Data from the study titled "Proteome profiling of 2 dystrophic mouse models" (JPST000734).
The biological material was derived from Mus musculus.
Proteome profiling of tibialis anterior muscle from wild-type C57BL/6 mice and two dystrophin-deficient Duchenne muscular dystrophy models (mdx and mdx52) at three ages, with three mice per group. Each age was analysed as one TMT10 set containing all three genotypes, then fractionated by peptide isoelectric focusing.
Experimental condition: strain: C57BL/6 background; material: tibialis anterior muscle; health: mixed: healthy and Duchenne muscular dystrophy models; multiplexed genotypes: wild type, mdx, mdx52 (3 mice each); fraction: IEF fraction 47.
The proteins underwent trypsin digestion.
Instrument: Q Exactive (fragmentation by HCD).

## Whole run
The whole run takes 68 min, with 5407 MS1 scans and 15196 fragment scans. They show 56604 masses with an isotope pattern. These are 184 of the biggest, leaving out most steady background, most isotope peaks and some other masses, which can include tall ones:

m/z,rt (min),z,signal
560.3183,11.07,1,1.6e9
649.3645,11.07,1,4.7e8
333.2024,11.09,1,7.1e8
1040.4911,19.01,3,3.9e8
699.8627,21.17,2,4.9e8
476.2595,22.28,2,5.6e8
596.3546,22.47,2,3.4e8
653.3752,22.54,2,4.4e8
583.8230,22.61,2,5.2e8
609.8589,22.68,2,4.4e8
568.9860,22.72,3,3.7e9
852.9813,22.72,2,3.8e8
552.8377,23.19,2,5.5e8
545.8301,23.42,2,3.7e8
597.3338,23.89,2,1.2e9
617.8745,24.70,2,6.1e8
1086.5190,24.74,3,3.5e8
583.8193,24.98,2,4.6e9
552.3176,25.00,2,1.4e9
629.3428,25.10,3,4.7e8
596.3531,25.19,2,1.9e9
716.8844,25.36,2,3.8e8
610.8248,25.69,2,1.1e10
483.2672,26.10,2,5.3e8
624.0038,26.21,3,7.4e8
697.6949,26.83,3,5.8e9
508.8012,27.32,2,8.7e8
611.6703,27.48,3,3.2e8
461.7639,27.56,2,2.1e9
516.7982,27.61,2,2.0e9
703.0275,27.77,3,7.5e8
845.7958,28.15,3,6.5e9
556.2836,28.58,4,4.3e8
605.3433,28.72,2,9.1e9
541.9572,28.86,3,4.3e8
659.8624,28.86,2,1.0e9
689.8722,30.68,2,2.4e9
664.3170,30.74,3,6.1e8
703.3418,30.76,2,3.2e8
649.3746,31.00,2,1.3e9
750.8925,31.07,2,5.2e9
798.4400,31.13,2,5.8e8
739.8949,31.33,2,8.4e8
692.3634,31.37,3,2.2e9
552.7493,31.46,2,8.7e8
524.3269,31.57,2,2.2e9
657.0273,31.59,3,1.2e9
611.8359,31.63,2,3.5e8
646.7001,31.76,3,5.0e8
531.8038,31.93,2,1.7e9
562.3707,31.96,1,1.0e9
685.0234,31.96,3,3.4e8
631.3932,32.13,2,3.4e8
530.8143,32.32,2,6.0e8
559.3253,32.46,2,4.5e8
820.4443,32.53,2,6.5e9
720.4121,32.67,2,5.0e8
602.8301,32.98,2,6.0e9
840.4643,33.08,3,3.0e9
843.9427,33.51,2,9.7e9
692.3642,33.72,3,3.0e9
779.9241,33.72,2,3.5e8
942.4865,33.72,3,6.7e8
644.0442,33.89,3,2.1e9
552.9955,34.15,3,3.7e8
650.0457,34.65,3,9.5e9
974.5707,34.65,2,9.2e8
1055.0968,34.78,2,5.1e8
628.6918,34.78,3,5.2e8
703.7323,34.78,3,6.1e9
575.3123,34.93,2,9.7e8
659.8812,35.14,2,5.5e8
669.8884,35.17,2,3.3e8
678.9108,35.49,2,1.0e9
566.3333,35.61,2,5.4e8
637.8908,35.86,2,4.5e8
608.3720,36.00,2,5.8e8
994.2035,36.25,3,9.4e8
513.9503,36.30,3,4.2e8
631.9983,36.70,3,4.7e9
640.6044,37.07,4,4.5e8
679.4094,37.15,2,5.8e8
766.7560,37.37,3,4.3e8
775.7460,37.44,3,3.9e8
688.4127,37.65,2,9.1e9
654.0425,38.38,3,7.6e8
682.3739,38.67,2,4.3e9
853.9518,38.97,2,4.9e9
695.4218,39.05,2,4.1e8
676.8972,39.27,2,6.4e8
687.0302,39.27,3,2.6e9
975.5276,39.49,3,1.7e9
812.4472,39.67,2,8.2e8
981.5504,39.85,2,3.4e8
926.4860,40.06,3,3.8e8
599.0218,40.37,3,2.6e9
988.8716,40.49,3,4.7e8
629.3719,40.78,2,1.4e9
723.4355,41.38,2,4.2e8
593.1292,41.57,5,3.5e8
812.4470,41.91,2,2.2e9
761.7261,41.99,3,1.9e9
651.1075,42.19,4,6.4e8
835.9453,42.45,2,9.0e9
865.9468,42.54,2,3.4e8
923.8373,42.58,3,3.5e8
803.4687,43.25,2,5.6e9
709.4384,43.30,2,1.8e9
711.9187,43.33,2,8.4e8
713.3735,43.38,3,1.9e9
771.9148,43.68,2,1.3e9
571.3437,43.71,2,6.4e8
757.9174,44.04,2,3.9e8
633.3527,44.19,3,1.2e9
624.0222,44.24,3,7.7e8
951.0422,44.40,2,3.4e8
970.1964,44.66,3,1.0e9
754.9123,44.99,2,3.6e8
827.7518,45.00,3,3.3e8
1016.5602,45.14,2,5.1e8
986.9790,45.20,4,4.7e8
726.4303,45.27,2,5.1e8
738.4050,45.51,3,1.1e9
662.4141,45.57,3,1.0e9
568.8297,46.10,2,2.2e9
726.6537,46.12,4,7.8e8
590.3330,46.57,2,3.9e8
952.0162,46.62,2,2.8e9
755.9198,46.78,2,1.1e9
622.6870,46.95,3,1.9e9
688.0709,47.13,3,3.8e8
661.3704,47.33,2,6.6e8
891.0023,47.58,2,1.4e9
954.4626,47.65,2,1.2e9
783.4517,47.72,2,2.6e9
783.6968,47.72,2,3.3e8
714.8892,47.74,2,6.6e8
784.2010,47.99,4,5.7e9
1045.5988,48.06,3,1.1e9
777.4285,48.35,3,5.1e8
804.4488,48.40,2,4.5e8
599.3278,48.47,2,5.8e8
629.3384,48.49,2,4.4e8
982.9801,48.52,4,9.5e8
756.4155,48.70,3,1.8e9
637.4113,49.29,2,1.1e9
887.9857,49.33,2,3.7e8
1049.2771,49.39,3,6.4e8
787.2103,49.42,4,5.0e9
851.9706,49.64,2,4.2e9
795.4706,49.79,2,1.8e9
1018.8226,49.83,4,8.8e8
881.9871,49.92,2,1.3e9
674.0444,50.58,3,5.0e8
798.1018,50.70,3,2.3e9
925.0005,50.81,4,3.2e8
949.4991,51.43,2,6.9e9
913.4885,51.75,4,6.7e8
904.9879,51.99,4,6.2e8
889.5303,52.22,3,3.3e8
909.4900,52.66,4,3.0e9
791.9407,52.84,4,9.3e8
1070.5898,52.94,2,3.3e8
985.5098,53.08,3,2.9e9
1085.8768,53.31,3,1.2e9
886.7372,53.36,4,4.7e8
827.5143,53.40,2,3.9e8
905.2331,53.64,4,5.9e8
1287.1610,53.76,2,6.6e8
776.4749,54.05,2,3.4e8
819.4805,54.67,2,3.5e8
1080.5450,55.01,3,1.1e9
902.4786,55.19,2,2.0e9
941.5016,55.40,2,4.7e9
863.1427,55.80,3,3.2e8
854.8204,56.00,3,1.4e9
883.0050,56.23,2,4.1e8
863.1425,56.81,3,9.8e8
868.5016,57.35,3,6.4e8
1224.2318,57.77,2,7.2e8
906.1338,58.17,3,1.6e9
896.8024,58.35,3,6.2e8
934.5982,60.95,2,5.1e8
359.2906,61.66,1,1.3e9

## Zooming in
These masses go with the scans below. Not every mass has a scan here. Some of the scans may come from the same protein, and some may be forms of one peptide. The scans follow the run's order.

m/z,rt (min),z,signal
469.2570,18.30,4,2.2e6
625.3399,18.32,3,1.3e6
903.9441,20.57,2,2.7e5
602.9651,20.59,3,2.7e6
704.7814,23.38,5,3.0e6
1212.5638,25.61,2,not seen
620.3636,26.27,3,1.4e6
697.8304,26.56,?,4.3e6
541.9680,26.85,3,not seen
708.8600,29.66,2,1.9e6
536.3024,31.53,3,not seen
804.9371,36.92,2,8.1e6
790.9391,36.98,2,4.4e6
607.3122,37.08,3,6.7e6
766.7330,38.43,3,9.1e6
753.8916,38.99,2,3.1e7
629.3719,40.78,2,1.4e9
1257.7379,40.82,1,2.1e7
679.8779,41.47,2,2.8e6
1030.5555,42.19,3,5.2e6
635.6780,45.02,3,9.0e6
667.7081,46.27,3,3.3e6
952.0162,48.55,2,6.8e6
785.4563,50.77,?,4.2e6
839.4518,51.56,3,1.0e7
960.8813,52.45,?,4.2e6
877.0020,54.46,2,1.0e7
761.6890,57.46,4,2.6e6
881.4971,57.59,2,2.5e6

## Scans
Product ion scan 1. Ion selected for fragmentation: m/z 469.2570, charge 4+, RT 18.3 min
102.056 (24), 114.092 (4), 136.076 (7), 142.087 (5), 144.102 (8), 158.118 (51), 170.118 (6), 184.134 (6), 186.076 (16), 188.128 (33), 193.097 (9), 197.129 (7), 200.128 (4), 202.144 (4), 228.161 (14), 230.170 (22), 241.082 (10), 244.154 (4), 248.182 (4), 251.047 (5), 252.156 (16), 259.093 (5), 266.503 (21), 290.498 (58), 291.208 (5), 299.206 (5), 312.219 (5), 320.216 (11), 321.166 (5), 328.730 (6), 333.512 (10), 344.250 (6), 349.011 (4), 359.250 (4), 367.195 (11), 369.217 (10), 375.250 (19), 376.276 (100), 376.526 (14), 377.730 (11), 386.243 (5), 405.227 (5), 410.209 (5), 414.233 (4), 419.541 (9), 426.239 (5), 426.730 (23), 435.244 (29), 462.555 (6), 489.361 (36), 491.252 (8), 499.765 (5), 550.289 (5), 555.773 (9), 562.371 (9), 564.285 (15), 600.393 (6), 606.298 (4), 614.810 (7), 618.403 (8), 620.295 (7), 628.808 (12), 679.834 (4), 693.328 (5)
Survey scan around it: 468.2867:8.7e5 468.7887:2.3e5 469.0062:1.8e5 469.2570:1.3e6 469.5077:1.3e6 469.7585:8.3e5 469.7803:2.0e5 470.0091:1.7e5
Peak assignments: [(102.06, "E immonium"), (230.17, "tag ion"), (241.08, "int(EE-H2O)"), (252.16, "b4^3"), (259.09, "int(EE)"), (290.50, "b5^3"), (320.22, "b3^2"), (333.51, "b6^3"), (359.25, "y1-NH3"), (369.22, "b4-NH3^2"), (376.28, "y1"), (376.53, "b7^3"), (377.73, "b4^2"), (419.54, "b8^3"), (426.24, "b5-H2O^2"), (426.73, "b5-NH3^2"), (435.24, "b5^2"), (462.56, "b9^3"), (489.36, "y2"), (491.25, "b6-NH3^2"), (499.77, "b6^2"), (555.77, "b7-NH3^2"), (564.29, "b7^2"), (600.39, "y3-H2O"), (618.40, "y3"), (620.30, "b8-NH3^2"), (628.81, "b8^2"), (693.33, "b9^2")]
Rank 1: (tmt)-RPRDDEEEELK(tmt)
Assignment confidence: secure
Alternative assignments: none found

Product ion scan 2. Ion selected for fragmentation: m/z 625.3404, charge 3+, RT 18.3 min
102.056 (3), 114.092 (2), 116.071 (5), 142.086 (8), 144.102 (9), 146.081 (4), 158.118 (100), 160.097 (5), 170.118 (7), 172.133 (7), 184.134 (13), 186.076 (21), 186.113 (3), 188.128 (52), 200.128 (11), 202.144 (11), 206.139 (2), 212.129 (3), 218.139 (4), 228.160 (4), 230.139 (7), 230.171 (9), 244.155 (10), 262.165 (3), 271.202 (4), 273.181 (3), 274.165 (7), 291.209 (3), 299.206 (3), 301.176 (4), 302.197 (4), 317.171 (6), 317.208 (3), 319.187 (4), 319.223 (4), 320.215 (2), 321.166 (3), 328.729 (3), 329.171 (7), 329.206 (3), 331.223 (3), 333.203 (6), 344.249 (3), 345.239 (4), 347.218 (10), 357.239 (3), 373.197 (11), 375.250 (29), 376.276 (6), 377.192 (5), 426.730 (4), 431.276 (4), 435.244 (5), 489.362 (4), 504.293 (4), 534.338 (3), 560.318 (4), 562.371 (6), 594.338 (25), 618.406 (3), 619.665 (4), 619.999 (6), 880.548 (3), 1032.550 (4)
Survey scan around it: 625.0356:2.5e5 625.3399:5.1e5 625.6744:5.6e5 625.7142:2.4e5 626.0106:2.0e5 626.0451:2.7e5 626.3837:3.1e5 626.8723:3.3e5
Same neutral mass as scan 1, at another charge and at about the same time. Recurring here: that scan's b3^2, b5^2, y1, y2 and y3.
Peak assignments: [(102.06, "E immonium"), (230.17, "tag ion"), (320.22, "b3^2"), (376.28, "y1"), (426.73, "b5-NH3^2"), (435.24, "b5^2"), (489.36, "y2"), (618.41, "y3"), (619.67, "prec-NH3^3"), (620.00, "prec-NH3^3 iso1")]
Rank 1: (tmt)-RPRDDEEEELK(tmt)
Assignment confidence: probable
Alternative assignments: none found

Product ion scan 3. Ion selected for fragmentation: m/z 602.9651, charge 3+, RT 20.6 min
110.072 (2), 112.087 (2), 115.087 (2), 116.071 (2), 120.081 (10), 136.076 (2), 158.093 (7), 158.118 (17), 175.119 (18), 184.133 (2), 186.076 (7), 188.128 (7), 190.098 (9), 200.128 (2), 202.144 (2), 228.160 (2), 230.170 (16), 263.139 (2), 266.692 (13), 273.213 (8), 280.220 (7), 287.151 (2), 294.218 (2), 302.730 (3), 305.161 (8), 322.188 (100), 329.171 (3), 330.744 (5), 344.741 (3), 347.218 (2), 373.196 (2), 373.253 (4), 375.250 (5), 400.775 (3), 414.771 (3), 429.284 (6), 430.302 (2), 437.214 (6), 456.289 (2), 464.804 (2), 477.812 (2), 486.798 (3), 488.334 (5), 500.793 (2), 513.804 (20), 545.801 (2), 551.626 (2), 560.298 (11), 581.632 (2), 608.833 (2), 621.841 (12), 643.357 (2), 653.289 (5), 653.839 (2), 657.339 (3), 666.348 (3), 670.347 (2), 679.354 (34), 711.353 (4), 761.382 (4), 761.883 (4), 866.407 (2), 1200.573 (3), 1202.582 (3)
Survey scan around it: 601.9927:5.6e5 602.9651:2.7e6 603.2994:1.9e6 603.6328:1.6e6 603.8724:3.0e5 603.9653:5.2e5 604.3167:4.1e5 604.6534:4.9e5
Peak assignments: [(112.09, "R-NH3 immonium"), (120.08, "F immonium"), (158.09, "y1-NH3"), (175.12, "y1"), (230.17, "tag ion"), (294.22, "b1^2"), (305.16, "y2-NH3"), (322.19, "y2"), (344.74, "b2^2"), (373.25, "b3^2"), (437.21, "y3"), (581.63, "prec-CH4SO^3"), (653.29, "y5")]
Rank 1: (tmt)-K(tmt)TGM(ox)M(ox)DTDDFR
Assignment confidence: secure
Alternative assignments: none found

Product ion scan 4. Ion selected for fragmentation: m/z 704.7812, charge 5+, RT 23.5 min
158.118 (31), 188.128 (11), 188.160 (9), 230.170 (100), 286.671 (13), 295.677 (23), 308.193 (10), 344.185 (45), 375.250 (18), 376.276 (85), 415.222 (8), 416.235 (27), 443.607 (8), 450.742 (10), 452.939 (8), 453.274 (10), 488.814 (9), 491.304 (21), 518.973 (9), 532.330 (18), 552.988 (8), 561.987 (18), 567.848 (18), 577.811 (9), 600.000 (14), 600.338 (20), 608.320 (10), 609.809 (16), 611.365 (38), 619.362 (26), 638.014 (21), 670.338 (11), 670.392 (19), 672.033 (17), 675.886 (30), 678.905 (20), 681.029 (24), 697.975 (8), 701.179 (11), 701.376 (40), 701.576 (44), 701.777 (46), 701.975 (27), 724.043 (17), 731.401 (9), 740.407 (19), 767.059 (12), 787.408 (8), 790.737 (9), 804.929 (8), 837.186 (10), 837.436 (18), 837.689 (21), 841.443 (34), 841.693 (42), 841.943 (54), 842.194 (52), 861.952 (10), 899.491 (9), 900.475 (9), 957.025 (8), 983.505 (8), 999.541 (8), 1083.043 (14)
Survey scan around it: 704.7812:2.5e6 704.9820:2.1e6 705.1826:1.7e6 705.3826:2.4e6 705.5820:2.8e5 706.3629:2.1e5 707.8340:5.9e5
Peak assignments: [(230.17, "tag ion"), (286.67, "b3^2"), (344.19, "b4^2"), (376.28, "y1"), (415.22, "b6^2"), (416.24, "b2"), (450.74, "b7^2"), (452.94, "b9^3"), (453.27, "b9^3 iso1"), (488.81, "y4^2"), (491.30, "y2"), (518.97, "b11^3"), (532.33, "y5^2"), (561.99, "b12^3"), (567.85, "y6^2"), (600.00, "b13^3"), (600.34, "b13^3 iso1"), (611.37, "y7^2"), (619.36, "y3"), (638.01, "b14^3"), (670.34, "b4-NH3"), (670.39, "b9-NH3^2"), (675.89, "y8^2"), (678.91, "b9^2"), (681.03, "b15^3"), (701.18, "prec-H2O^5"), (701.38, "prec-NH3^5"), (701.58, "prec-NH3^5 iso1"), (701.78, "prec-NH3^5 iso2"), (701.98, "prec-NH3^5 iso3"), (724.04, "b16^3"), (731.40, "y9-H2O^2"), (740.41, "y9^2"), (767.06, "b17^3"), (804.93, "y10^2"), (861.95, "y11^2"), (899.49, "b13^2"), (900.48, "b7"), (999.54, "b8")]
Rank 1: (tmt)-ADRDAAAVK(tmt)PTENNEEESASK(tmt)QDK(tmt)
Assignment confidence: secure
Alternative assignments: none found

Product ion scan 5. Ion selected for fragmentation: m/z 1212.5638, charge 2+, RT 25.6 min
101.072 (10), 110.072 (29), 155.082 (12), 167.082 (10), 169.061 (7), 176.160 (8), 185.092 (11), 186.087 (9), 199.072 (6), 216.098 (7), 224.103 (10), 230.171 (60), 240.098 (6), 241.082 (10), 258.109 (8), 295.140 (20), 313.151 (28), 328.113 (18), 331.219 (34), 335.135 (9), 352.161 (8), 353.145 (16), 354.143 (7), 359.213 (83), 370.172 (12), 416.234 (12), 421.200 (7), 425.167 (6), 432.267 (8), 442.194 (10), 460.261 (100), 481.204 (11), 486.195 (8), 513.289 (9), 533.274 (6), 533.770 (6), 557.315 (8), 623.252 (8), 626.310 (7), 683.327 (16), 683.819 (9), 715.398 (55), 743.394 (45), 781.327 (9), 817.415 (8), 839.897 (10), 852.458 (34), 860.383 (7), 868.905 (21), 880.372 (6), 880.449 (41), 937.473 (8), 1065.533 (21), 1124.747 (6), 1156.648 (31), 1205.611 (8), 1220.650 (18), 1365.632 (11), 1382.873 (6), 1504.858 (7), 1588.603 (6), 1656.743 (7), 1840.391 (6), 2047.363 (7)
Peak assignments: [(101.07, "Q immonium"), (110.07, "H immonium"), (230.17, "tag ion"), (295.14, "int(PSQ-H2O)"), (313.15, "int(PSQ)"), (331.22, "a1"), (359.21, "b1"), (370.17, "int(QGPS)"), (421.20, "int(PWH)"), (432.27, "a2"), (442.19, "int(PSQE)"), (460.26, "b2"), (557.32, "b3"), (683.33, "b10^2"), (715.40, "a4"), (743.39, "b4"), (839.90, "b13^2"), (852.46, "a5"), (880.45, "b5"), (937.47, "b6"), (1065.53, "b7"), (1365.63, "b10")]
Rank 1: (tmt)-ETPWHGQGQDQGQGPSQESAA
Assignment confidence: favoured
Alternative assignments: none found

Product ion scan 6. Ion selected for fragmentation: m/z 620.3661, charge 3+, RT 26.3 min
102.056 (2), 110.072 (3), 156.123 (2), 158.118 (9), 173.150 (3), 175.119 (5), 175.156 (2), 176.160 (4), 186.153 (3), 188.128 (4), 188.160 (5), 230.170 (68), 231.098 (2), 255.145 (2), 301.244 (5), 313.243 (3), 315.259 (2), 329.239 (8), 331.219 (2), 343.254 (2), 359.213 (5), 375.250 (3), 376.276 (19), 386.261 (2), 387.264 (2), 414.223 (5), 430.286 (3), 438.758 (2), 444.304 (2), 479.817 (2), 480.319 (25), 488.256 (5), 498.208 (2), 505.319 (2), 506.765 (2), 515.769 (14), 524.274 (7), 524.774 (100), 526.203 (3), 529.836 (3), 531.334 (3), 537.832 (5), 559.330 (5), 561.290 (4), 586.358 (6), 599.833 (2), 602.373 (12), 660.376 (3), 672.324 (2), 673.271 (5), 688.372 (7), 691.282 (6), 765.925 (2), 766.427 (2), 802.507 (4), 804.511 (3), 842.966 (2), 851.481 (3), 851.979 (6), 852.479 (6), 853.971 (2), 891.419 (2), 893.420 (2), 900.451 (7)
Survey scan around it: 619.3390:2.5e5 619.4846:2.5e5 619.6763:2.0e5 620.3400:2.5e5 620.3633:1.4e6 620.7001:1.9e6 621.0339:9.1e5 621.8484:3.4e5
Peak assignments: [(102.06, "E immonium"), (230.17, "tag ion"), (301.24, "a1"), (329.24, "b1"), (376.28, "y1"), (430.29, "b2"), (480.32, "y4^2"), (505.32, "y2"), (531.33, "a3"), (537.83, "y5^2"), (559.33, "b3"), (586.36, "y6^2"), (602.37, "y3"), (660.38, "a4"), (688.37, "b4"), (765.93, "y9^2"), (766.43, "y9^2 iso1"), (900.45, "b6")]
Rank 1: (tmt)-VTEEPDK(tmt)PEK(tmt)
Assignment confidence: secure
Alternative assignments: none found

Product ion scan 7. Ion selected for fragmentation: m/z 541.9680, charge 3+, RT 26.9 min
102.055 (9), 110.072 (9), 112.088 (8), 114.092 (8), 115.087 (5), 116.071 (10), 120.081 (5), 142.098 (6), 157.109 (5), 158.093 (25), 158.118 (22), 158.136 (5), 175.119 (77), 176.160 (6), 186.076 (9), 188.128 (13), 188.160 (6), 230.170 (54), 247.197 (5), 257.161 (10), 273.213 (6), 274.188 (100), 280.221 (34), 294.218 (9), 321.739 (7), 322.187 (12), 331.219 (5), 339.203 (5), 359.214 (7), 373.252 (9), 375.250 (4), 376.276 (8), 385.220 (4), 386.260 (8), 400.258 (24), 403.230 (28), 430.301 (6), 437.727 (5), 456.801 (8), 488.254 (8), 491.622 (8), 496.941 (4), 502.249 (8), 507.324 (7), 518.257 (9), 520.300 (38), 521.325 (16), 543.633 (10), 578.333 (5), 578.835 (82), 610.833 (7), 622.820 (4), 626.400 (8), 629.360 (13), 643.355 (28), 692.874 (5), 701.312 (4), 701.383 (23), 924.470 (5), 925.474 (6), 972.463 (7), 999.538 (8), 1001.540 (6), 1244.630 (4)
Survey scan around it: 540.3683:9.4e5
Peak assignments: [(102.06, "E immonium"), (112.09, "R-NH3 immonium"), (157.11, "y1-H2O"), (158.09, "y1-NH3"), (175.12, "y1"), (230.17, "tag ion"), (257.16, "y2-NH3"), (274.19, "y2"), (294.22, "b1^2"), (385.22, "y3-H2O"), (403.23, "y3"), (518.26, "y4"), (520.30, "prec-CH4SO^3"), (610.83, "b6^2"), (972.46, "y8-CH4SO")]
Rank 1: (tmt)-K(tmt)M(ox)ELEDEVR picked at isotope +1
Assignment confidence: secure
Alternative assignments: none found

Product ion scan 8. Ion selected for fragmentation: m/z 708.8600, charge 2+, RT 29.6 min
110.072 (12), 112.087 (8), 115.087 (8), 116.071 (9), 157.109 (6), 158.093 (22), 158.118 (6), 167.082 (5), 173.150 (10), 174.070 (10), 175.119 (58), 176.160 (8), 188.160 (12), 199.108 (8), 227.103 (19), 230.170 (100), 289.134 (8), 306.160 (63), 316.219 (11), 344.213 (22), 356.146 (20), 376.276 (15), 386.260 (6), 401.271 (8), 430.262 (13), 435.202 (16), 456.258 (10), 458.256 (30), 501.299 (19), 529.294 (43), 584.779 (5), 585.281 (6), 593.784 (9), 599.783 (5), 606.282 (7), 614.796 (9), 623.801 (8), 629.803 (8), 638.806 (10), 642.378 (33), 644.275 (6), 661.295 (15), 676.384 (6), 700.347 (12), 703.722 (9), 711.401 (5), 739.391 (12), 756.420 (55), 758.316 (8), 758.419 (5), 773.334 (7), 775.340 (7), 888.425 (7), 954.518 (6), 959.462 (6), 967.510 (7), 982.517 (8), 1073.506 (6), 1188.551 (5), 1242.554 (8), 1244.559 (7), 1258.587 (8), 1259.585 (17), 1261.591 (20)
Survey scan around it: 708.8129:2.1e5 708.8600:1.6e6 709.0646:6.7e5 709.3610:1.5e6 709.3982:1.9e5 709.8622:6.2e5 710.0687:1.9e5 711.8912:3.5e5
Peak assignments: [(112.09, "R-NH3 immonium"), (157.11, "y1-H2O"), (158.09, "y1-NH3"), (175.12, "y1"), (199.11, "int(PE-CO)"), (227.10, "int(PE)"), (230.17, "tag ion"), (289.13, "y2-NH3"), (306.16, "y2"), (316.22, "a1"), (344.21, "b1"), (356.15, "int(PEE)"), (430.26, "a2"), (435.20, "y3"), (458.26, "b2"), (501.30, "a3"), (529.29, "b3"), (642.38, "b4"), (644.28, "y5-NH3"), (661.30, "y5"), (700.35, "prec-NH3^2"), (739.39, "b5-NH3"), (756.42, "b5"), (758.32, "y6-NH3"), (775.34, "y6"), (888.43, "y7"), (954.52, "a7"), (959.46, "y8"), (982.52, "b7"), (1073.51, "y9")]
Rank 1: (tmt)-NNALNPEEMR
Assignment confidence: secure
Alternative assignments: none found

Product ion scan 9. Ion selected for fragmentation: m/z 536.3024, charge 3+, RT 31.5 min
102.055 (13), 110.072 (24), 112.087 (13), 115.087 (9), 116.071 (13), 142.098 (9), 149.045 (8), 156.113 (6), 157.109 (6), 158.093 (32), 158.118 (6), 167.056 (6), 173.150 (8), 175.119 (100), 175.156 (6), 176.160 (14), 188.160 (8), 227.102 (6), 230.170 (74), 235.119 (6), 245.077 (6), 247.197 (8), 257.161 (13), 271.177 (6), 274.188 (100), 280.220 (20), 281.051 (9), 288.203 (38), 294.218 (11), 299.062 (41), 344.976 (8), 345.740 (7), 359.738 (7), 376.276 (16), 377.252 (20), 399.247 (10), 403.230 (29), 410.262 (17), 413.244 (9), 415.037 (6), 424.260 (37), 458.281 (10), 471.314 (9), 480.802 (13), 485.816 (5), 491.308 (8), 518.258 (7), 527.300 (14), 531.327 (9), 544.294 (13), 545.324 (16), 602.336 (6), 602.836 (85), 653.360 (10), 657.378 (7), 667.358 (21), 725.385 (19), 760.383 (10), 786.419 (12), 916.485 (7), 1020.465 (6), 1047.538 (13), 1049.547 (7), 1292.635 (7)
Peak assignments: [(102.06, "E immonium"), (112.09, "R-NH3 immonium"), (157.11, "y1-H2O"), (158.09, "y1-NH3"), (175.12, "y1"), (230.17, "tag ion"), (245.08, "int(ED)"), (257.16, "y2-NH3"), (274.19, "y2"), (294.22, "b1^2"), (359.74, "b2^2"), (403.23, "y3"), (424.26, "b3^2"), (480.80, "b4^2"), (518.26, "y4"), (545.32, "b5^2"), (602.84, "b6^2"), (667.36, "b7^2"), (760.38, "y6"), (1020.47, "y8")]
Rank 1: (tmt)-K(tmt)MELEDEVR
Assignment confidence: secure
Alternative assignments: none found

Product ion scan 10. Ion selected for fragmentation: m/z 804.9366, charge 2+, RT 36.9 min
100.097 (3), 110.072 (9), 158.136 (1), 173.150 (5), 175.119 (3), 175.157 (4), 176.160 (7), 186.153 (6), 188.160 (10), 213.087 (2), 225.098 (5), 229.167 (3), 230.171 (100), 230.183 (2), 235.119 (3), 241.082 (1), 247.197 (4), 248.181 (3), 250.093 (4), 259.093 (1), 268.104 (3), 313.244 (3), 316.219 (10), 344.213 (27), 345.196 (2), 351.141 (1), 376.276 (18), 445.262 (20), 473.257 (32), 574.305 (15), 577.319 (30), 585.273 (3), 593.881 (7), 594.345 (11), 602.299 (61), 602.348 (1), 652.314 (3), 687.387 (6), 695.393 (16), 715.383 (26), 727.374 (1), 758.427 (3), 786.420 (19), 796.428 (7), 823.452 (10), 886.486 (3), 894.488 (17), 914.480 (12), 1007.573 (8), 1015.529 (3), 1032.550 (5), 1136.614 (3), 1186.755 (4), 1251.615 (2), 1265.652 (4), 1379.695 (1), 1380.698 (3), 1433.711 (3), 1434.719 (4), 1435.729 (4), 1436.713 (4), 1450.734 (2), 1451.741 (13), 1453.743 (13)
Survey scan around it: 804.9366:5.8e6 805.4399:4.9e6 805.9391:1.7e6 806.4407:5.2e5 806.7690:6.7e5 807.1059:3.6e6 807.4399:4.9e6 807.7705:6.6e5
Peak assignments: [(230.17, "tag ion"), (241.08, "int(EE-H2O)"), (259.09, "int(EE)"), (316.22, "a1"), (344.21, "b1"), (376.28, "y1"), (445.26, "a2"), (473.26, "b2"), (574.31, "a3"), (577.32, "y2-NH3"), (585.27, "b3-NH3"), (594.35, "y2"), (602.30, "b3"), (687.39, "a4"), (695.39, "y3"), (715.38, "b4"), (758.43, "a5"), (786.42, "b5"), (796.43, "prec-NH3^2"), (823.45, "y4"), (886.49, "a6"), (894.49, "y5"), (914.48, "b6"), (1007.57, "y6"), (1015.53, "b7"), (1136.61, "y7"), (1265.65, "y8")]
Rank 1: (tmt)-NEELAQTW(diox)K(tmt)
Assignment confidence: probable
Alternative assignments: none found

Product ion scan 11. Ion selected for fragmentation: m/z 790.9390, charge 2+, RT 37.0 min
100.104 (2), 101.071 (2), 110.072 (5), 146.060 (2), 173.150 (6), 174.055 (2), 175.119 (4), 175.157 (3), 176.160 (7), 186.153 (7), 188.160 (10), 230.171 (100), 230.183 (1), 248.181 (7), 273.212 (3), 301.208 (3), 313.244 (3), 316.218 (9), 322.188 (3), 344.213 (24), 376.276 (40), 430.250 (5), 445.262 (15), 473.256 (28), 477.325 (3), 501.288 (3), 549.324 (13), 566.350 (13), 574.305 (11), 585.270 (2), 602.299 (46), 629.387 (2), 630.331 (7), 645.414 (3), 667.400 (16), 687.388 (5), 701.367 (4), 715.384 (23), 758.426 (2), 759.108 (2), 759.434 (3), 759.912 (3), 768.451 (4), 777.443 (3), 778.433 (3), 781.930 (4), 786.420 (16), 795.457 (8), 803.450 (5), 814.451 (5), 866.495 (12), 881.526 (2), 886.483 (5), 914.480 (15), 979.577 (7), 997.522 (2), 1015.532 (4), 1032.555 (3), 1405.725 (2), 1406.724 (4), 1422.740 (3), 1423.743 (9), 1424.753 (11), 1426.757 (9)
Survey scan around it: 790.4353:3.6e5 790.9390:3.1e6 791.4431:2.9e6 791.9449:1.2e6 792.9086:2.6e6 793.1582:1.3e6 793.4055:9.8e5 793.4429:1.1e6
Against scan 10, this peptide measures about 28.00 Da lighter. Shared peaks include that scan's b1, b2, b3, b4, b5, b6, b7 and y1. Moved by the same mass: that scan's y2 to 566.35, y3 to 667.40, y4 to 795.46, y5 to 866.50, y6 to 979.58.
Peak assignments: [(101.07, "Q immonium"), (230.17, "tag ion"), (316.22, "a1"), (344.21, "b1"), (376.28, "y1"), (445.26, "a2"), (473.26, "b2"), (549.32, "y2-NH3"), (566.35, "y2"), (574.31, "a3"), (585.27, "b3-NH3"), (602.30, "b3"), (667.40, "y3"), (687.39, "a4"), (715.38, "b4"), (758.43, "a5"), (777.44, "y4-H2O"), (778.43, "y4-NH3"), (781.93, "prec-H2O^2"), (786.42, "b5"), (795.46, "y4"), (866.50, "y5"), (886.48, "a6"), (914.48, "b6"), (979.58, "y6"), (997.52, "b7-H2O"), (1015.53, "b7")]
Rank 1: (tmt)-NEELAQTW(kyn)K(tmt)
Assignment confidence: probable
Alternative assignments: none found

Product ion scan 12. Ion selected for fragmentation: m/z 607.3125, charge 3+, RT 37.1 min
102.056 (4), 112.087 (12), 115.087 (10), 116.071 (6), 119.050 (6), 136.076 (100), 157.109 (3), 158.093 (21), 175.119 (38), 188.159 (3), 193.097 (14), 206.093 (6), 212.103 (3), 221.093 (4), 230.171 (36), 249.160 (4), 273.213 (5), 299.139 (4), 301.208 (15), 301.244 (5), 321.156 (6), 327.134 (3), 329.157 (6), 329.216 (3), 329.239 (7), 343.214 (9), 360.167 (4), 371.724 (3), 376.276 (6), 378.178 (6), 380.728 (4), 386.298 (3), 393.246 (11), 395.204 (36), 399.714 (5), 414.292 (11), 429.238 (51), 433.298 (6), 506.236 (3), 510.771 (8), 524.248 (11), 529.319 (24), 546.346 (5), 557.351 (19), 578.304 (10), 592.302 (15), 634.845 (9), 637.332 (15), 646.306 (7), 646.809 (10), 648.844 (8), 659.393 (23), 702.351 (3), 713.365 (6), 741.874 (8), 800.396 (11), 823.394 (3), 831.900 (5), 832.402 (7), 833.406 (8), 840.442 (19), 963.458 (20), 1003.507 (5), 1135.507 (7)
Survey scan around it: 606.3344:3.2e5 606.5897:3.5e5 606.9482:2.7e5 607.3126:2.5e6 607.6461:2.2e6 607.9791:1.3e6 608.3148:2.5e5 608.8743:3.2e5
Peak assignments: [(102.06, "E immonium"), (112.09, "R-NH3 immonium"), (136.08, "Y immonium"), (157.11, "y1-H2O"), (158.09, "y1-NH3"), (175.12, "y1"), (193.10, "int(GY-CO)"), (221.09, "int(GY)"), (230.17, "tag ion"), (273.21, "a1"), (299.14, "int(YY-CO)"), (301.21, "b1"), (321.16, "y2-NH3"), (327.13, "int(YY)"), (329.16, "int(DRG)"), (343.21, "b4^2"), (371.72, "b5^2"), (378.18, "y3-NH3"), (386.30, "a2"), (395.20, "y3"), (414.29, "b2"), (429.24, "b6^2"), (506.24, "y4-H2O"), (510.77, "b7^2"), (524.25, "y4"), (529.32, "b3"), (592.30, "b8^2"), (637.33, "y5"), (646.31, "y10^2"), (646.81, "y10^2 iso1"), (648.84, "b9^2"), (713.37, "b10^2"), (741.87, "b11^2"), (800.40, "y6"), (840.44, "b6-NH3"), (963.46, "y7"), (1003.51, "b7-NH3"), (1135.51, "y9")]
Rank 1: (tmt)-AIDRGDYYLEGYR
Assignment confidence: secure
Alternative assignments: none found

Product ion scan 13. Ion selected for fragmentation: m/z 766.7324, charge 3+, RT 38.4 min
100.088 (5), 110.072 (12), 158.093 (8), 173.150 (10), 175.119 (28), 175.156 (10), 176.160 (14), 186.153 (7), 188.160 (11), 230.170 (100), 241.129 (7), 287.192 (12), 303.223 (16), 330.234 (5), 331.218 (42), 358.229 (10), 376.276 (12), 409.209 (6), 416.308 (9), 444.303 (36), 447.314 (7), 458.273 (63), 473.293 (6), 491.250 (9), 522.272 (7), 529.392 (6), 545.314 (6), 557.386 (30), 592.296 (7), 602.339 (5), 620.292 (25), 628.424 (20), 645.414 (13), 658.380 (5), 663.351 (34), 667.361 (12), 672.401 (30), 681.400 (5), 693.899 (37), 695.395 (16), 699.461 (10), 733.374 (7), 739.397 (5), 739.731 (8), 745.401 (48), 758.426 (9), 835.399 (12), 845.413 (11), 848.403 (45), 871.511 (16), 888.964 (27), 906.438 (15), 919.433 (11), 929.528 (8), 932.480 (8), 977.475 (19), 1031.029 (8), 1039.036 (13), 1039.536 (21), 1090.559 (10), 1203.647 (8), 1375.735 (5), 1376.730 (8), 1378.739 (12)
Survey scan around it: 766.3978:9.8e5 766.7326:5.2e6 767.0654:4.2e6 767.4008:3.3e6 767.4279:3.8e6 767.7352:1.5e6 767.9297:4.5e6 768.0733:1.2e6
Peak assignments: [(158.09, "y1-NH3"), (175.12, "y1"), (230.17, "tag ion"), (303.22, "a1"), (331.22, "b1"), (458.27, "y4-CH4SO"), (491.25, "b2"), (522.27, "y4"), (592.30, "a3"), (620.29, "b3"), (695.40, "b8^2"), (733.37, "b4"), (745.40, "prec-CH4SO^3"), (845.41, "y8-CH4SO"), (848.40, "b5"), (888.96, "b12^2"), (919.43, "b6"), (932.48, "b13^2")]
Rank 1: (tmt)-TC(cam)EIDALK(tmt)GTNDSLM(ox)R
Assignment confidence: secure
Alternative assignments: none found

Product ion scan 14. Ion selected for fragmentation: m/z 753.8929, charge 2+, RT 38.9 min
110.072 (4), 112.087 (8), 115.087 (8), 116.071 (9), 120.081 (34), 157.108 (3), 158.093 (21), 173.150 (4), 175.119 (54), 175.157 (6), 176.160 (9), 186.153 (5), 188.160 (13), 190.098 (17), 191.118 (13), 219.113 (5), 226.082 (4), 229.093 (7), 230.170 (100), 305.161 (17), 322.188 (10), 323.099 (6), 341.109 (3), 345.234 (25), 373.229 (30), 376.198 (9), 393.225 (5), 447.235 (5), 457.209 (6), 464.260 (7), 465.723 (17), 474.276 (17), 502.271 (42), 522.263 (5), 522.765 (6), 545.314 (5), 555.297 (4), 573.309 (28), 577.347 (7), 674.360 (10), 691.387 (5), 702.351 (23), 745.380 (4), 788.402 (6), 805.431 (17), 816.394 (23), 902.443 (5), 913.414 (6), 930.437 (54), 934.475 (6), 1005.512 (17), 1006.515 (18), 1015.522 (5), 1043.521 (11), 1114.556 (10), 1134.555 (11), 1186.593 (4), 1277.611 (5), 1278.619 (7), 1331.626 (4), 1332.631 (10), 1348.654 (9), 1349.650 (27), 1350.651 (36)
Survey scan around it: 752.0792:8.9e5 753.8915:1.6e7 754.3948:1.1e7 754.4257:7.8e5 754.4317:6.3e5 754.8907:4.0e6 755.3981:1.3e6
Peak assignments: [(112.09, "R-NH3 immonium"), (120.08, "F immonium"), (157.11, "y1-H2O"), (158.09, "y1-NH3"), (175.12, "y1"), (191.12, "int(AF-CO)"), (219.11, "int(AF)"), (229.09, "int(NN)"), (230.17, "tag ion"), (305.16, "y2-NH3"), (322.19, "y2"), (345.23, "a1"), (373.23, "b1"), (376.20, "y3-NH3"), (393.23, "y3"), (447.24, "y4-NH3"), (464.26, "y4"), (474.28, "a2"), (502.27, "b2"), (545.31, "a3"), (555.30, "b3-H2O"), (573.31, "b3"), (577.35, "y5"), (674.36, "y6-NH3"), (691.39, "y6"), (702.35, "b4"), (745.38, "prec-NH3^2"), (788.40, "y7-NH3"), (805.43, "y7"), (816.39, "b5"), (902.44, "a6"), (913.41, "b6-NH3"), (930.44, "b6"), (934.48, "y8"), (1005.51, "y9"), (1006.52, "y9 iso1"), (1015.52, "a7"), (1043.52, "b7"), (1114.56, "b8"), (1134.56, "y10")]
Rank 1: (tmt)-E(me)EAENNLAAFR
Assignment confidence: probable
Alternative assignments: none found

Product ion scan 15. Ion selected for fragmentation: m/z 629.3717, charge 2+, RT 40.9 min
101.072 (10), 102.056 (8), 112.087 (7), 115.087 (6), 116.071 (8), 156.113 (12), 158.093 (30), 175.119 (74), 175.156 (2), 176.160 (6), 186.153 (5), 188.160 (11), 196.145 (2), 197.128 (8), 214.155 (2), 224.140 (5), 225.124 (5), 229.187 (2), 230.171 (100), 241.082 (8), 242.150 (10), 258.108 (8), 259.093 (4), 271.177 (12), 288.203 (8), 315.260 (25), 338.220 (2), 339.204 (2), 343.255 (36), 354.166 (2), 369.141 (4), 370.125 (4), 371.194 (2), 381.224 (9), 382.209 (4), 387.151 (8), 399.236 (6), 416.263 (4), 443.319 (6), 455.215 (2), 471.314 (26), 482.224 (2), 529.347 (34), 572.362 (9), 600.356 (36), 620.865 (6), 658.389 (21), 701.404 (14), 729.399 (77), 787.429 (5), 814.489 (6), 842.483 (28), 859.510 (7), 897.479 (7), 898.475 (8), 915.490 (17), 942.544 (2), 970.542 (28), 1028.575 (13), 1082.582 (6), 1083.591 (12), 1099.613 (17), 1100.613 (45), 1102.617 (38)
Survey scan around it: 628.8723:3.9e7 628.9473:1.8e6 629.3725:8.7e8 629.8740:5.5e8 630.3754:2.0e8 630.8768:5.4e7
Peak assignments: [(101.07, "Q immonium"), (102.06, "E immonium"), (112.09, "R-NH3 immonium"), (158.09, "y1-NH3"), (175.12, "y1"), (214.16, "int(IQ-CO)"), (230.17, "tag ion"), (241.08, "int(EE-H2O)"), (242.15, "int(IQ)"), (258.11, "int(QE)"), (259.09, "int(EE)"), (271.18, "y2-NH3"), (288.20, "y2"), (315.26, "a1"), (343.26, "b1"), (369.14, "int(QEE-H2O)"), (371.19, "int(EIQ)"), (387.15, "int(QEE)"), (399.24, "y3-NH3"), (416.26, "y3"), (443.32, "a2"), (471.31, "b2"), (529.35, "y4"), (572.36, "a3"), (600.36, "b3"), (620.87, "prec-NH3^2"), (658.39, "y5"), (701.40, "a4"), (729.40, "b4"), (787.43, "y6"), (814.49, "a5"), (842.48, "b5"), (897.48, "y7-H2O"), (915.49, "y7"), (942.54, "a6"), (970.54, "b6")]
Rank 1: (tmt)-LQEEIQLR
Assignment confidence: secure
Alternative assignments: none found

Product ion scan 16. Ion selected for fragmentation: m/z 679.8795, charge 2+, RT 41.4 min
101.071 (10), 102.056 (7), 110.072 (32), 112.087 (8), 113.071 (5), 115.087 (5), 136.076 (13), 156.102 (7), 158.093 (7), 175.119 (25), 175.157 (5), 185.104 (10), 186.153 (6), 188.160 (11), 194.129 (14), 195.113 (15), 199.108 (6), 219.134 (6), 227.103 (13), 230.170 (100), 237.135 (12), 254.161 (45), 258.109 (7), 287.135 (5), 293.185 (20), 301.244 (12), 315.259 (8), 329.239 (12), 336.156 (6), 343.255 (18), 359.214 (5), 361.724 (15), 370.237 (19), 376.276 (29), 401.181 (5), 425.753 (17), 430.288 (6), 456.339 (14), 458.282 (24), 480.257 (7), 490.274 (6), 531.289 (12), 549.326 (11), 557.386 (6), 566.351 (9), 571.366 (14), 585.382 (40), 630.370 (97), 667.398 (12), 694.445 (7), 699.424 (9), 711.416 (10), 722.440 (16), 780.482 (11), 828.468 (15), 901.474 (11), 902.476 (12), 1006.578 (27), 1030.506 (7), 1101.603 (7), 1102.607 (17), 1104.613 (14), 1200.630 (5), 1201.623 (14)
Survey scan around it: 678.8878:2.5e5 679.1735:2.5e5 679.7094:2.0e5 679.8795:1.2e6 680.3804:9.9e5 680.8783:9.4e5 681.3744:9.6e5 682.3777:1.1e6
Peak assignments: -
Rank 1: no confident match

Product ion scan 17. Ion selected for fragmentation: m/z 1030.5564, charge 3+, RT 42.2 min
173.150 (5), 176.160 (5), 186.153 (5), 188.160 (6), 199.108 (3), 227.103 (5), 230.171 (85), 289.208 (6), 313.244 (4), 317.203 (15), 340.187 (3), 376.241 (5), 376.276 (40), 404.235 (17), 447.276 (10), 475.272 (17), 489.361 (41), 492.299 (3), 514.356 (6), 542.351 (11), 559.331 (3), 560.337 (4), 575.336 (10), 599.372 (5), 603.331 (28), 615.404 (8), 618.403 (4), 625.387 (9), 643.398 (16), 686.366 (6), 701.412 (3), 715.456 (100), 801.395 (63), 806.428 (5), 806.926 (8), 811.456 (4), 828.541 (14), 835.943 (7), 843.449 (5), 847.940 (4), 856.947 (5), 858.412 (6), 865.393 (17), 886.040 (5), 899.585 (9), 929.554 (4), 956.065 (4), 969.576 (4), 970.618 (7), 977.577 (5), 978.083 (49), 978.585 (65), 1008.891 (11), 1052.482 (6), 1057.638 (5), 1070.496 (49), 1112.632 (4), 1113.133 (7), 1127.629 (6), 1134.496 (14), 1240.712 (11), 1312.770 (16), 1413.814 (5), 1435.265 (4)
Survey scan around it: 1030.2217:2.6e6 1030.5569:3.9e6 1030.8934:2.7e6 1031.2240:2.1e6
Peak assignments: [(199.11, "int(TP)"), (227.10, "int(PE)"), (230.17, "tag ion"), (289.21, "a1"), (317.20, "b1"), (340.19, "int(LPE)"), (376.24, "a2"), (376.28, "y1"), (404.24, "b2"), (447.28, "a3"), (475.27, "b3"), (489.36, "y2"), (542.35, "int(PSK(tmt))"), (575.34, "a4"), (603.33, "b4"), (618.40, "y3"), (643.40, "int(PSK(tmt)T)"), (686.37, "b5-CH4SO"), (715.46, "y4"), (801.40, "b6-CH4SO"), (828.54, "y5"), (858.41, "b7-CH4SO"), (865.39, "b6"), (886.04, "y13^2"), (899.59, "y6"), (929.55, "y14^2"), (969.58, "y15-NH3^2"), (970.62, "y7"), (978.08, "y15^2"), (978.59, "y15^2 iso1"), (1008.89, "prec-CH4SO^3"), (1057.64, "y8"), (1070.50, "b9-CH4SO"), (1112.63, "y18^2"), (1113.13, "y18^2 iso1"), (1134.50, "b9"), (1312.77, "y11"), (1413.81, "y12")]
Rank 1: (tmt)-SSAQM(ox)DGPDPSK(tmt)TPSASAALPELK(tmt) picked at isotope +1
Assignment confidence: secure
Alternative assignments: none found

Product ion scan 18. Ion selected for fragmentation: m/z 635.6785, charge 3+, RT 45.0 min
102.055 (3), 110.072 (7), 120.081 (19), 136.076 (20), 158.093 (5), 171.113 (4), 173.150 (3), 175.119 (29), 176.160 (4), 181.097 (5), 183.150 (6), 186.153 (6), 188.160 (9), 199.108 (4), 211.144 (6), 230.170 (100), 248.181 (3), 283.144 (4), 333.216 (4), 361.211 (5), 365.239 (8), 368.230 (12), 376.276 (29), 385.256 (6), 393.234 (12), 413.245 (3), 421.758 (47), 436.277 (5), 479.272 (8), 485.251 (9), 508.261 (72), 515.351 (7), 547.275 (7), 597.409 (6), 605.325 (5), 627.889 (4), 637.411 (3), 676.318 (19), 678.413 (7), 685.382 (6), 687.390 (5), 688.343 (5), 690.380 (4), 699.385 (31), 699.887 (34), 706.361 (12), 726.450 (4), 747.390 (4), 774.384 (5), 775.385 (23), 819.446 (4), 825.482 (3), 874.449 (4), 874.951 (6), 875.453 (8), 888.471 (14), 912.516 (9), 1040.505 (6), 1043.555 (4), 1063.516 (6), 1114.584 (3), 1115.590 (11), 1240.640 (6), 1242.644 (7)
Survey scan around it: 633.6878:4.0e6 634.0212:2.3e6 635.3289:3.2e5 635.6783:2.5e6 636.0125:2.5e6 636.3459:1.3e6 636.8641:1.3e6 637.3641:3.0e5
Peak assignments: [(102.06, "E immonium"), (120.08, "F immonium"), (136.08, "Y immonium"), (171.11, "int(PT-CO)"), (181.10, "int(PT-H2O)"), (199.11, "int(PT)"), (230.17, "tag ion"), (365.24, "a1"), (376.28, "y1"), (393.23, "b1"), (413.25, "y4-NH3^2"), (421.76, "y4^2"), (479.27, "y5^2"), (508.26, "b2"), (515.35, "y2-NH3"), (678.41, "y3-NH3"), (690.38, "y9-H2O^2"), (699.39, "y9^2"), (699.89, "y9^2 iso1"), (706.36, "b4"), (819.45, "b5"), (825.48, "y4-NH3"), (1063.52, "b7")]
Rank 1: (tmt)-YDPTIEDFYRK(tmt)
Assignment confidence: secure
Alternative assignments: none found

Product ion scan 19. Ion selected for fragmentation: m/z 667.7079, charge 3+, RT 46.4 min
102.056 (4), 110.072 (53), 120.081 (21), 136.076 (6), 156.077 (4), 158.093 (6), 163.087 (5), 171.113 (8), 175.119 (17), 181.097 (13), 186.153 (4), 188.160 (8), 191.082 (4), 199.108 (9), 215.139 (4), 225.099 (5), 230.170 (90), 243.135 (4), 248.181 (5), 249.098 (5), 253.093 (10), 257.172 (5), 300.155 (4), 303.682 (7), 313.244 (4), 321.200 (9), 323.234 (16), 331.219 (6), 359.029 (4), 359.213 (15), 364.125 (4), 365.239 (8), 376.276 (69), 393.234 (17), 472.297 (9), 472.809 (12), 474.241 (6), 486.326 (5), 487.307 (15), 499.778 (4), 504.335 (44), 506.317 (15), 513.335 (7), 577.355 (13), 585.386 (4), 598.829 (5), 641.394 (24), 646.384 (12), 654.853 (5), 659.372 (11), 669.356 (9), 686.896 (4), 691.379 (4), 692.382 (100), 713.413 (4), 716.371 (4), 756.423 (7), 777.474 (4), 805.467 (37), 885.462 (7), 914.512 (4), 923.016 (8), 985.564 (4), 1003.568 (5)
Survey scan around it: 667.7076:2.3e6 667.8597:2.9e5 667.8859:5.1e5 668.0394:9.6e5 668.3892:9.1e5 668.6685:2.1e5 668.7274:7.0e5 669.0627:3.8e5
Peak assignments: [(102.06, "E immonium"), (110.07, "H immonium"), (136.08, "Y immonium"), (171.11, "int(PT-CO)"), (181.10, "int(PT-H2O)"), (199.11, "int(PT)"), (215.14, "int(TL)"), (225.10, "int(DH-CO)"), (230.17, "tag ion"), (243.14, "int(LE)"), (253.09, "int(DH)"), (300.16, "int(LAD)"), (321.20, "y3^2"), (365.24, "a1"), (376.28, "y1"), (393.23, "b1"), (486.33, "y2-H2O"), (487.31, "y2-NH3"), (499.78, "y6^2"), (504.34, "y2"), (506.32, "b2"), (577.36, "b3"), (598.83, "y8^2"), (641.39, "y3"), (692.38, "b4"), (756.42, "y4"), (777.47, "a5"), (805.47, "b5"), (885.46, "y5"), (985.56, "b7-H2O"), (1003.57, "b7")]
Rank 1: (tmt)-YLADLPTLEDHQK(tmt)
Assignment confidence: secure
Alternative assignments: none found

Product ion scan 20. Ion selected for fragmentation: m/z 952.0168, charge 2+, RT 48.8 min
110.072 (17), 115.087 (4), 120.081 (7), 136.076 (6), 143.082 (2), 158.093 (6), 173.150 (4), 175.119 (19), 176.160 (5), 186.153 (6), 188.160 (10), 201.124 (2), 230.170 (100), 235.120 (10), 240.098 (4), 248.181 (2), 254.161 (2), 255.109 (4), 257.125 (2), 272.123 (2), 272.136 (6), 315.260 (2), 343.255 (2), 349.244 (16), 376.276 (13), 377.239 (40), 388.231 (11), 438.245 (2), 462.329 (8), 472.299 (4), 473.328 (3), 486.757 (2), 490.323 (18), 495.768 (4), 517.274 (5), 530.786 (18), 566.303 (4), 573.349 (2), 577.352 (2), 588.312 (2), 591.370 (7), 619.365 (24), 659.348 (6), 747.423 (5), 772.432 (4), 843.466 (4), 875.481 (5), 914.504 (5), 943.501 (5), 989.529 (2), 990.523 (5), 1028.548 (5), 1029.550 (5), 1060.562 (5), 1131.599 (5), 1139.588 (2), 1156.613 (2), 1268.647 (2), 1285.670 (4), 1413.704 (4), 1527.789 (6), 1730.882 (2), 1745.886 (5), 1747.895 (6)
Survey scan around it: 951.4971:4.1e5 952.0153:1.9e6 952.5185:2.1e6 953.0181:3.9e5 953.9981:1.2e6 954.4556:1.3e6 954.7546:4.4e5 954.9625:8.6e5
Peak assignments: [(115.09, "int(AA-CO)"), (120.08, "F immonium"), (143.08, "int(AA)"), (158.09, "y1-NH3"), (175.12, "y1"), (230.17, "tag ion"), (257.13, "int(QQ)"), (272.12, "int(AAE)"), (272.14, "y2-NH3"), (349.24, "a1"), (377.24, "b1"), (388.23, "y3"), (462.33, "a2"), (490.32, "b2"), (517.27, "y4"), (588.31, "y5"), (591.37, "a3"), (619.37, "b3"), (659.35, "y6"), (747.42, "b4"), (772.43, "y7"), (843.47, "y8"), (875.48, "b5"), (914.50, "y9"), (943.50, "prec-NH3^2"), (989.53, "b6"), (1028.55, "y10"), (1029.55, "y10 iso1"), (1060.56, "b7"), (1131.60, "b8"), (1139.59, "y11-NH3"), (1156.61, "y11"), (1413.70, "y13")]
Rank 1: (tmt)-FLEQQNAALAAEVNR
Assignment confidence: secure
Alternative assignments: none found

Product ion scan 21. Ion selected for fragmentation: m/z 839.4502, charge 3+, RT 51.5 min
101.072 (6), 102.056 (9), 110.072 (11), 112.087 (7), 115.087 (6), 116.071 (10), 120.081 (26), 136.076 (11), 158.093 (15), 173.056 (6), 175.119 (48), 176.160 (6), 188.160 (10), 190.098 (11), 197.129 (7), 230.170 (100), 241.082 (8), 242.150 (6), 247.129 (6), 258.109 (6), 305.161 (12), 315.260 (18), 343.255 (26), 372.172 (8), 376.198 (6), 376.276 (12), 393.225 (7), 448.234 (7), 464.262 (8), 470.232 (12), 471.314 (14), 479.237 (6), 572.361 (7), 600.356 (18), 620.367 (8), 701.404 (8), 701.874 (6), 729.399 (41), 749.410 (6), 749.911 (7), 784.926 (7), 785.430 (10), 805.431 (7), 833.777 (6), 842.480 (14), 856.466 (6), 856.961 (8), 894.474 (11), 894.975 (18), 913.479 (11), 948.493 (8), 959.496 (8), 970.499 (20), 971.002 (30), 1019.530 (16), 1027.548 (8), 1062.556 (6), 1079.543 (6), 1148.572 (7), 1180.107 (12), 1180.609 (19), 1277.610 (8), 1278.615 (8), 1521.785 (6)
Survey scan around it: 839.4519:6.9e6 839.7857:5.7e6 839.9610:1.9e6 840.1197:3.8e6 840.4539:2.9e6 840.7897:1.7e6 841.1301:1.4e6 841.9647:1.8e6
Against scan 14, this peptide measures about 1009.56 Da heavier. The peaks in common include scan 14's y1, y3, y4 and y7.
Peak assignments: [(101.07, "Q immonium"), (102.06, "E immonium"), (112.09, "R-NH3 immonium"), (120.08, "F immonium"), (158.09, "y1-NH3"), (175.12, "y1"), (230.17, "tag ion"), (242.15, "int(IQ)"), (258.11, "int(QE)"), (305.16, "y2-NH3"), (315.26, "a1"), (343.26, "b1"), (376.20, "y3-NH3"), (393.23, "y3"), (464.26, "y4"), (471.31, "b2"), (572.36, "a3"), (600.36, "b3"), (620.37, "b8^2"), (701.40, "a4"), (729.40, "b4"), (749.41, "b10^2"), (749.91, "b10^2 iso1"), (784.93, "b11^2"), (785.43, "b11^2 iso1"), (805.43, "y7"), (833.78, "prec-NH3^3"), (842.48, "b5"), (856.47, "b12^2"), (856.96, "b12^2 iso1"), (894.47, "y15^2"), (894.98, "y15^2 iso1"), (913.48, "b13^2"), (948.49, "y8"), (970.50, "b14^2"), (971.00, "b14^2 iso1"), (1019.53, "y9"), (1062.56, "b16^2"), (1148.57, "y10"), (1277.61, "y11"), (1278.62, "y11 iso1")]
Rank 1: (tmt)-LQEEIQLREEAE(me)NNLAAFR
Assignment confidence: probable
Alternative assignments: none found

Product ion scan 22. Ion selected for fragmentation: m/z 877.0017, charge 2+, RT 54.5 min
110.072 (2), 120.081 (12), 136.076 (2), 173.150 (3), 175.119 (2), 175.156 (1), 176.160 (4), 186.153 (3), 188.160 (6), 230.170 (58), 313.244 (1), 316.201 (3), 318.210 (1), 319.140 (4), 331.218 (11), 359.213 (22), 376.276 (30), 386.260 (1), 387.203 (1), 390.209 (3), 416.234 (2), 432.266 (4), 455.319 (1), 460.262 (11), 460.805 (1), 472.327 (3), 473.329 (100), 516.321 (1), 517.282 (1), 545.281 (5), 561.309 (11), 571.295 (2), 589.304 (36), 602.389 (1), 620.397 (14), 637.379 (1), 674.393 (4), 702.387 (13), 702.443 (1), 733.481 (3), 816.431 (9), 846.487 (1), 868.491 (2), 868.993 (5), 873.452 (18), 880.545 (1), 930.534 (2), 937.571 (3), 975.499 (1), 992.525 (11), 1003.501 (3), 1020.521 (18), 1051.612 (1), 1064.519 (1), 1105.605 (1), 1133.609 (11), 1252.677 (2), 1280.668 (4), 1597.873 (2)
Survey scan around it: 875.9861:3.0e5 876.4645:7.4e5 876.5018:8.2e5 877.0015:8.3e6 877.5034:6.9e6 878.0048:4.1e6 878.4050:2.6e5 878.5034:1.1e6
Peak assignments: [(120.08, "F immonium"), (230.17, "tag ion"), (319.14, "int(NGF)"), (331.22, "a1"), (359.21, "b1"), (376.28, "y1"), (432.27, "a2"), (455.32, "y2-H2O"), (460.26, "b2"), (473.33, "y2"), (561.31, "a3"), (571.30, "b3-H2O"), (589.30, "b3"), (602.39, "y3-H2O"), (620.40, "y3"), (674.39, "a4"), (702.39, "b4"), (733.48, "y4"), (816.43, "b5"), (868.49, "prec-NH3^2"), (873.45, "b6"), (880.55, "y5"), (937.57, "y6"), (992.53, "a7"), (1003.50, "b7-NH3"), (1020.52, "b7"), (1051.61, "y7"), (1105.61, "a8"), (1133.61, "b8"), (1252.68, "a9"), (1280.67, "b9")]
Rank 1: (tmt)-ETEINGFLFPK(tmt)
Assignment confidence: secure
Alternative assignments: none found

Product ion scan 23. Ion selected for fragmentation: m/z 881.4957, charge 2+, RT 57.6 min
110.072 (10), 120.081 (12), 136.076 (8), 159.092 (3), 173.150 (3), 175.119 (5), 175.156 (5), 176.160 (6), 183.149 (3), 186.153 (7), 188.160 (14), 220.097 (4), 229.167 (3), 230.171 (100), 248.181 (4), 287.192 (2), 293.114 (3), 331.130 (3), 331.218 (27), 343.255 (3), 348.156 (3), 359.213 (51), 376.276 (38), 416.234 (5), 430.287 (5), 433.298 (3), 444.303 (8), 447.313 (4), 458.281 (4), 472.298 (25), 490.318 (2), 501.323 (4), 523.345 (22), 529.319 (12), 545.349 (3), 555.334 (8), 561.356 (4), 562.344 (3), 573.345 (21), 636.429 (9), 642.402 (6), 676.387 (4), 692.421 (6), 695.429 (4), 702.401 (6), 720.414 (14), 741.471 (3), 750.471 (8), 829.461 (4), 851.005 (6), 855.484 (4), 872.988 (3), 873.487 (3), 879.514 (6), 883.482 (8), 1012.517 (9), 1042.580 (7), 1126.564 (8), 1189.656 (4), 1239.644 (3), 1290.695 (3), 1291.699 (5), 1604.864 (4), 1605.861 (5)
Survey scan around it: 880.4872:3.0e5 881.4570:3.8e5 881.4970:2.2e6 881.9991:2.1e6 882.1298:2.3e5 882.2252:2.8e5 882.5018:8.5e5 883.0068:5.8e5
Peak assignments: [(120.08, "F immonium"), (136.08, "Y immonium"), (230.17, "tag ion"), (293.11, "int(YE)"), (331.22, "a1"), (359.21, "b1"), (376.28, "y1"), (444.30, "a2"), (472.30, "b2"), (523.35, "y2"), (545.35, "a3"), (555.33, "b3-H2O"), (573.35, "b3"), (636.43, "y3"), (692.42, "a4"), (720.41, "b4"), (750.47, "y4"), (855.48, "a5"), (872.99, "prec-NH3^2"), (873.49, "prec-NH3^2 iso1"), (879.51, "y5"), (883.48, "b5"), (1012.52, "b6"), (1042.58, "y6"), (1126.56, "b7"), (1189.66, "y7"), (1239.64, "b8"), (1290.70, "y8"), (1291.70, "y8 iso1")]
Rank 1: (tmt)-ELTFYENLFK(tmt)
Assignment confidence: secure
Alternative assignments: none found

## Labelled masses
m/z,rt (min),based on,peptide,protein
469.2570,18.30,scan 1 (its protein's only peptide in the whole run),(tmt)-RPRDDEEEELK(tmt),Ctnnbl1 (rests on one peptide)
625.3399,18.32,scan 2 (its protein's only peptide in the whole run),(tmt)-RPRDDEEEELK(tmt),Ctnnbl1 (rests on one peptide)
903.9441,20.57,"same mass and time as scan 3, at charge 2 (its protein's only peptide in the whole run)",(tmt)-K(tmt)TGM(ox)M(ox)DTDDFR,Actn1 (rests on one peptide)
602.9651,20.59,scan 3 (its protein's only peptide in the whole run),(tmt)-K(tmt)TGM(ox)M(ox)DTDDFR,Actn1 (rests on one peptide)
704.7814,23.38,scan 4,(tmt)-ADRDAAAVK(tmt)PTENNEEESASK(tmt)QDK(tmt),Eif5b
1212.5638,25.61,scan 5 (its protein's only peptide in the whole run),(tmt)-ETPWHGQGQDQGQGPSQESAA (uncertain),"Sypl2, if the peptide is right (rests on one peptide)"
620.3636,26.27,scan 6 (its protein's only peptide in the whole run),(tmt)-VTEEPDK(tmt)PEK(tmt),Hivep2 (rests on one peptide)
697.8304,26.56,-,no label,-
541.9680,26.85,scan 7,(tmt)-K(tmt)M(ox)ELEDEVR picked at isotope +1,Apob
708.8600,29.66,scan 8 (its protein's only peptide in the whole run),(tmt)-NNALNPEEMR,Kpna6 (rests on one peptide)
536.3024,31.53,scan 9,(tmt)-K(tmt)MELEDEVR,Apob
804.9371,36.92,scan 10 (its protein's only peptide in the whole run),(tmt)-NEELAQTW(diox)K(tmt),Nploc4 (rests on one peptide)
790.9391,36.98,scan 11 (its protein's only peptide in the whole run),(tmt)-NEELAQTW(kyn)K(tmt),Nploc4 (rests on one peptide)
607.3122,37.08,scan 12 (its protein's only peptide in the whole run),(tmt)-AIDRGDYYLEGYR,Pcmtd1 (rests on one peptide)
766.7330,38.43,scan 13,(tmt)-TC(cam)EIDALK(tmt)GTNDSLM(ox)R,Des
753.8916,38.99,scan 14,(tmt)-E(me)EAENNLAAFR,Des
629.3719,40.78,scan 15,(tmt)-LQEEIQLR,Des
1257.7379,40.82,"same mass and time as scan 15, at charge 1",(tmt)-LQEEIQLR,Des
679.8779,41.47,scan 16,no label,-
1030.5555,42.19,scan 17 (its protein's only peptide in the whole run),(tmt)-SSAQM(ox)DGPDPSK(tmt)TPSASAALPELK(tmt) picked at isotope +1,Nmnat3 (rests on one peptide)
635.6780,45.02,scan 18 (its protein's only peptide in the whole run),(tmt)-YDPTIEDFYRK(tmt),Rap2a (or a close relative) (rests on one peptide)
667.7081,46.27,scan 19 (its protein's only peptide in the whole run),(tmt)-YLADLPTLEDHQK(tmt),Cep85 (rests on one peptide)
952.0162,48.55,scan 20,(tmt)-FLEQQNAALAAEVNR,Des
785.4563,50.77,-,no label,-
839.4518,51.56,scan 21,(tmt)-LQEEIQLREEAE(me)NNLAAFR,Des
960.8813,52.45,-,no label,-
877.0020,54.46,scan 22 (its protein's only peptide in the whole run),(tmt)-ETEINGFLFPK(tmt),Cyp27a1 (rests on one peptide)
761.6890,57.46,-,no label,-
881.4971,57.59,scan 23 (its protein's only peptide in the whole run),(tmt)-ELTFYENLFK(tmt),Afg2b (rests on one peptide)

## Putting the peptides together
- Scans 13, 14, 15, 20 and 21: 5 peptides of Desmin (Des, P31001). These scans cover residues 127-141, 193-211 and 331-346 of its 469 residues.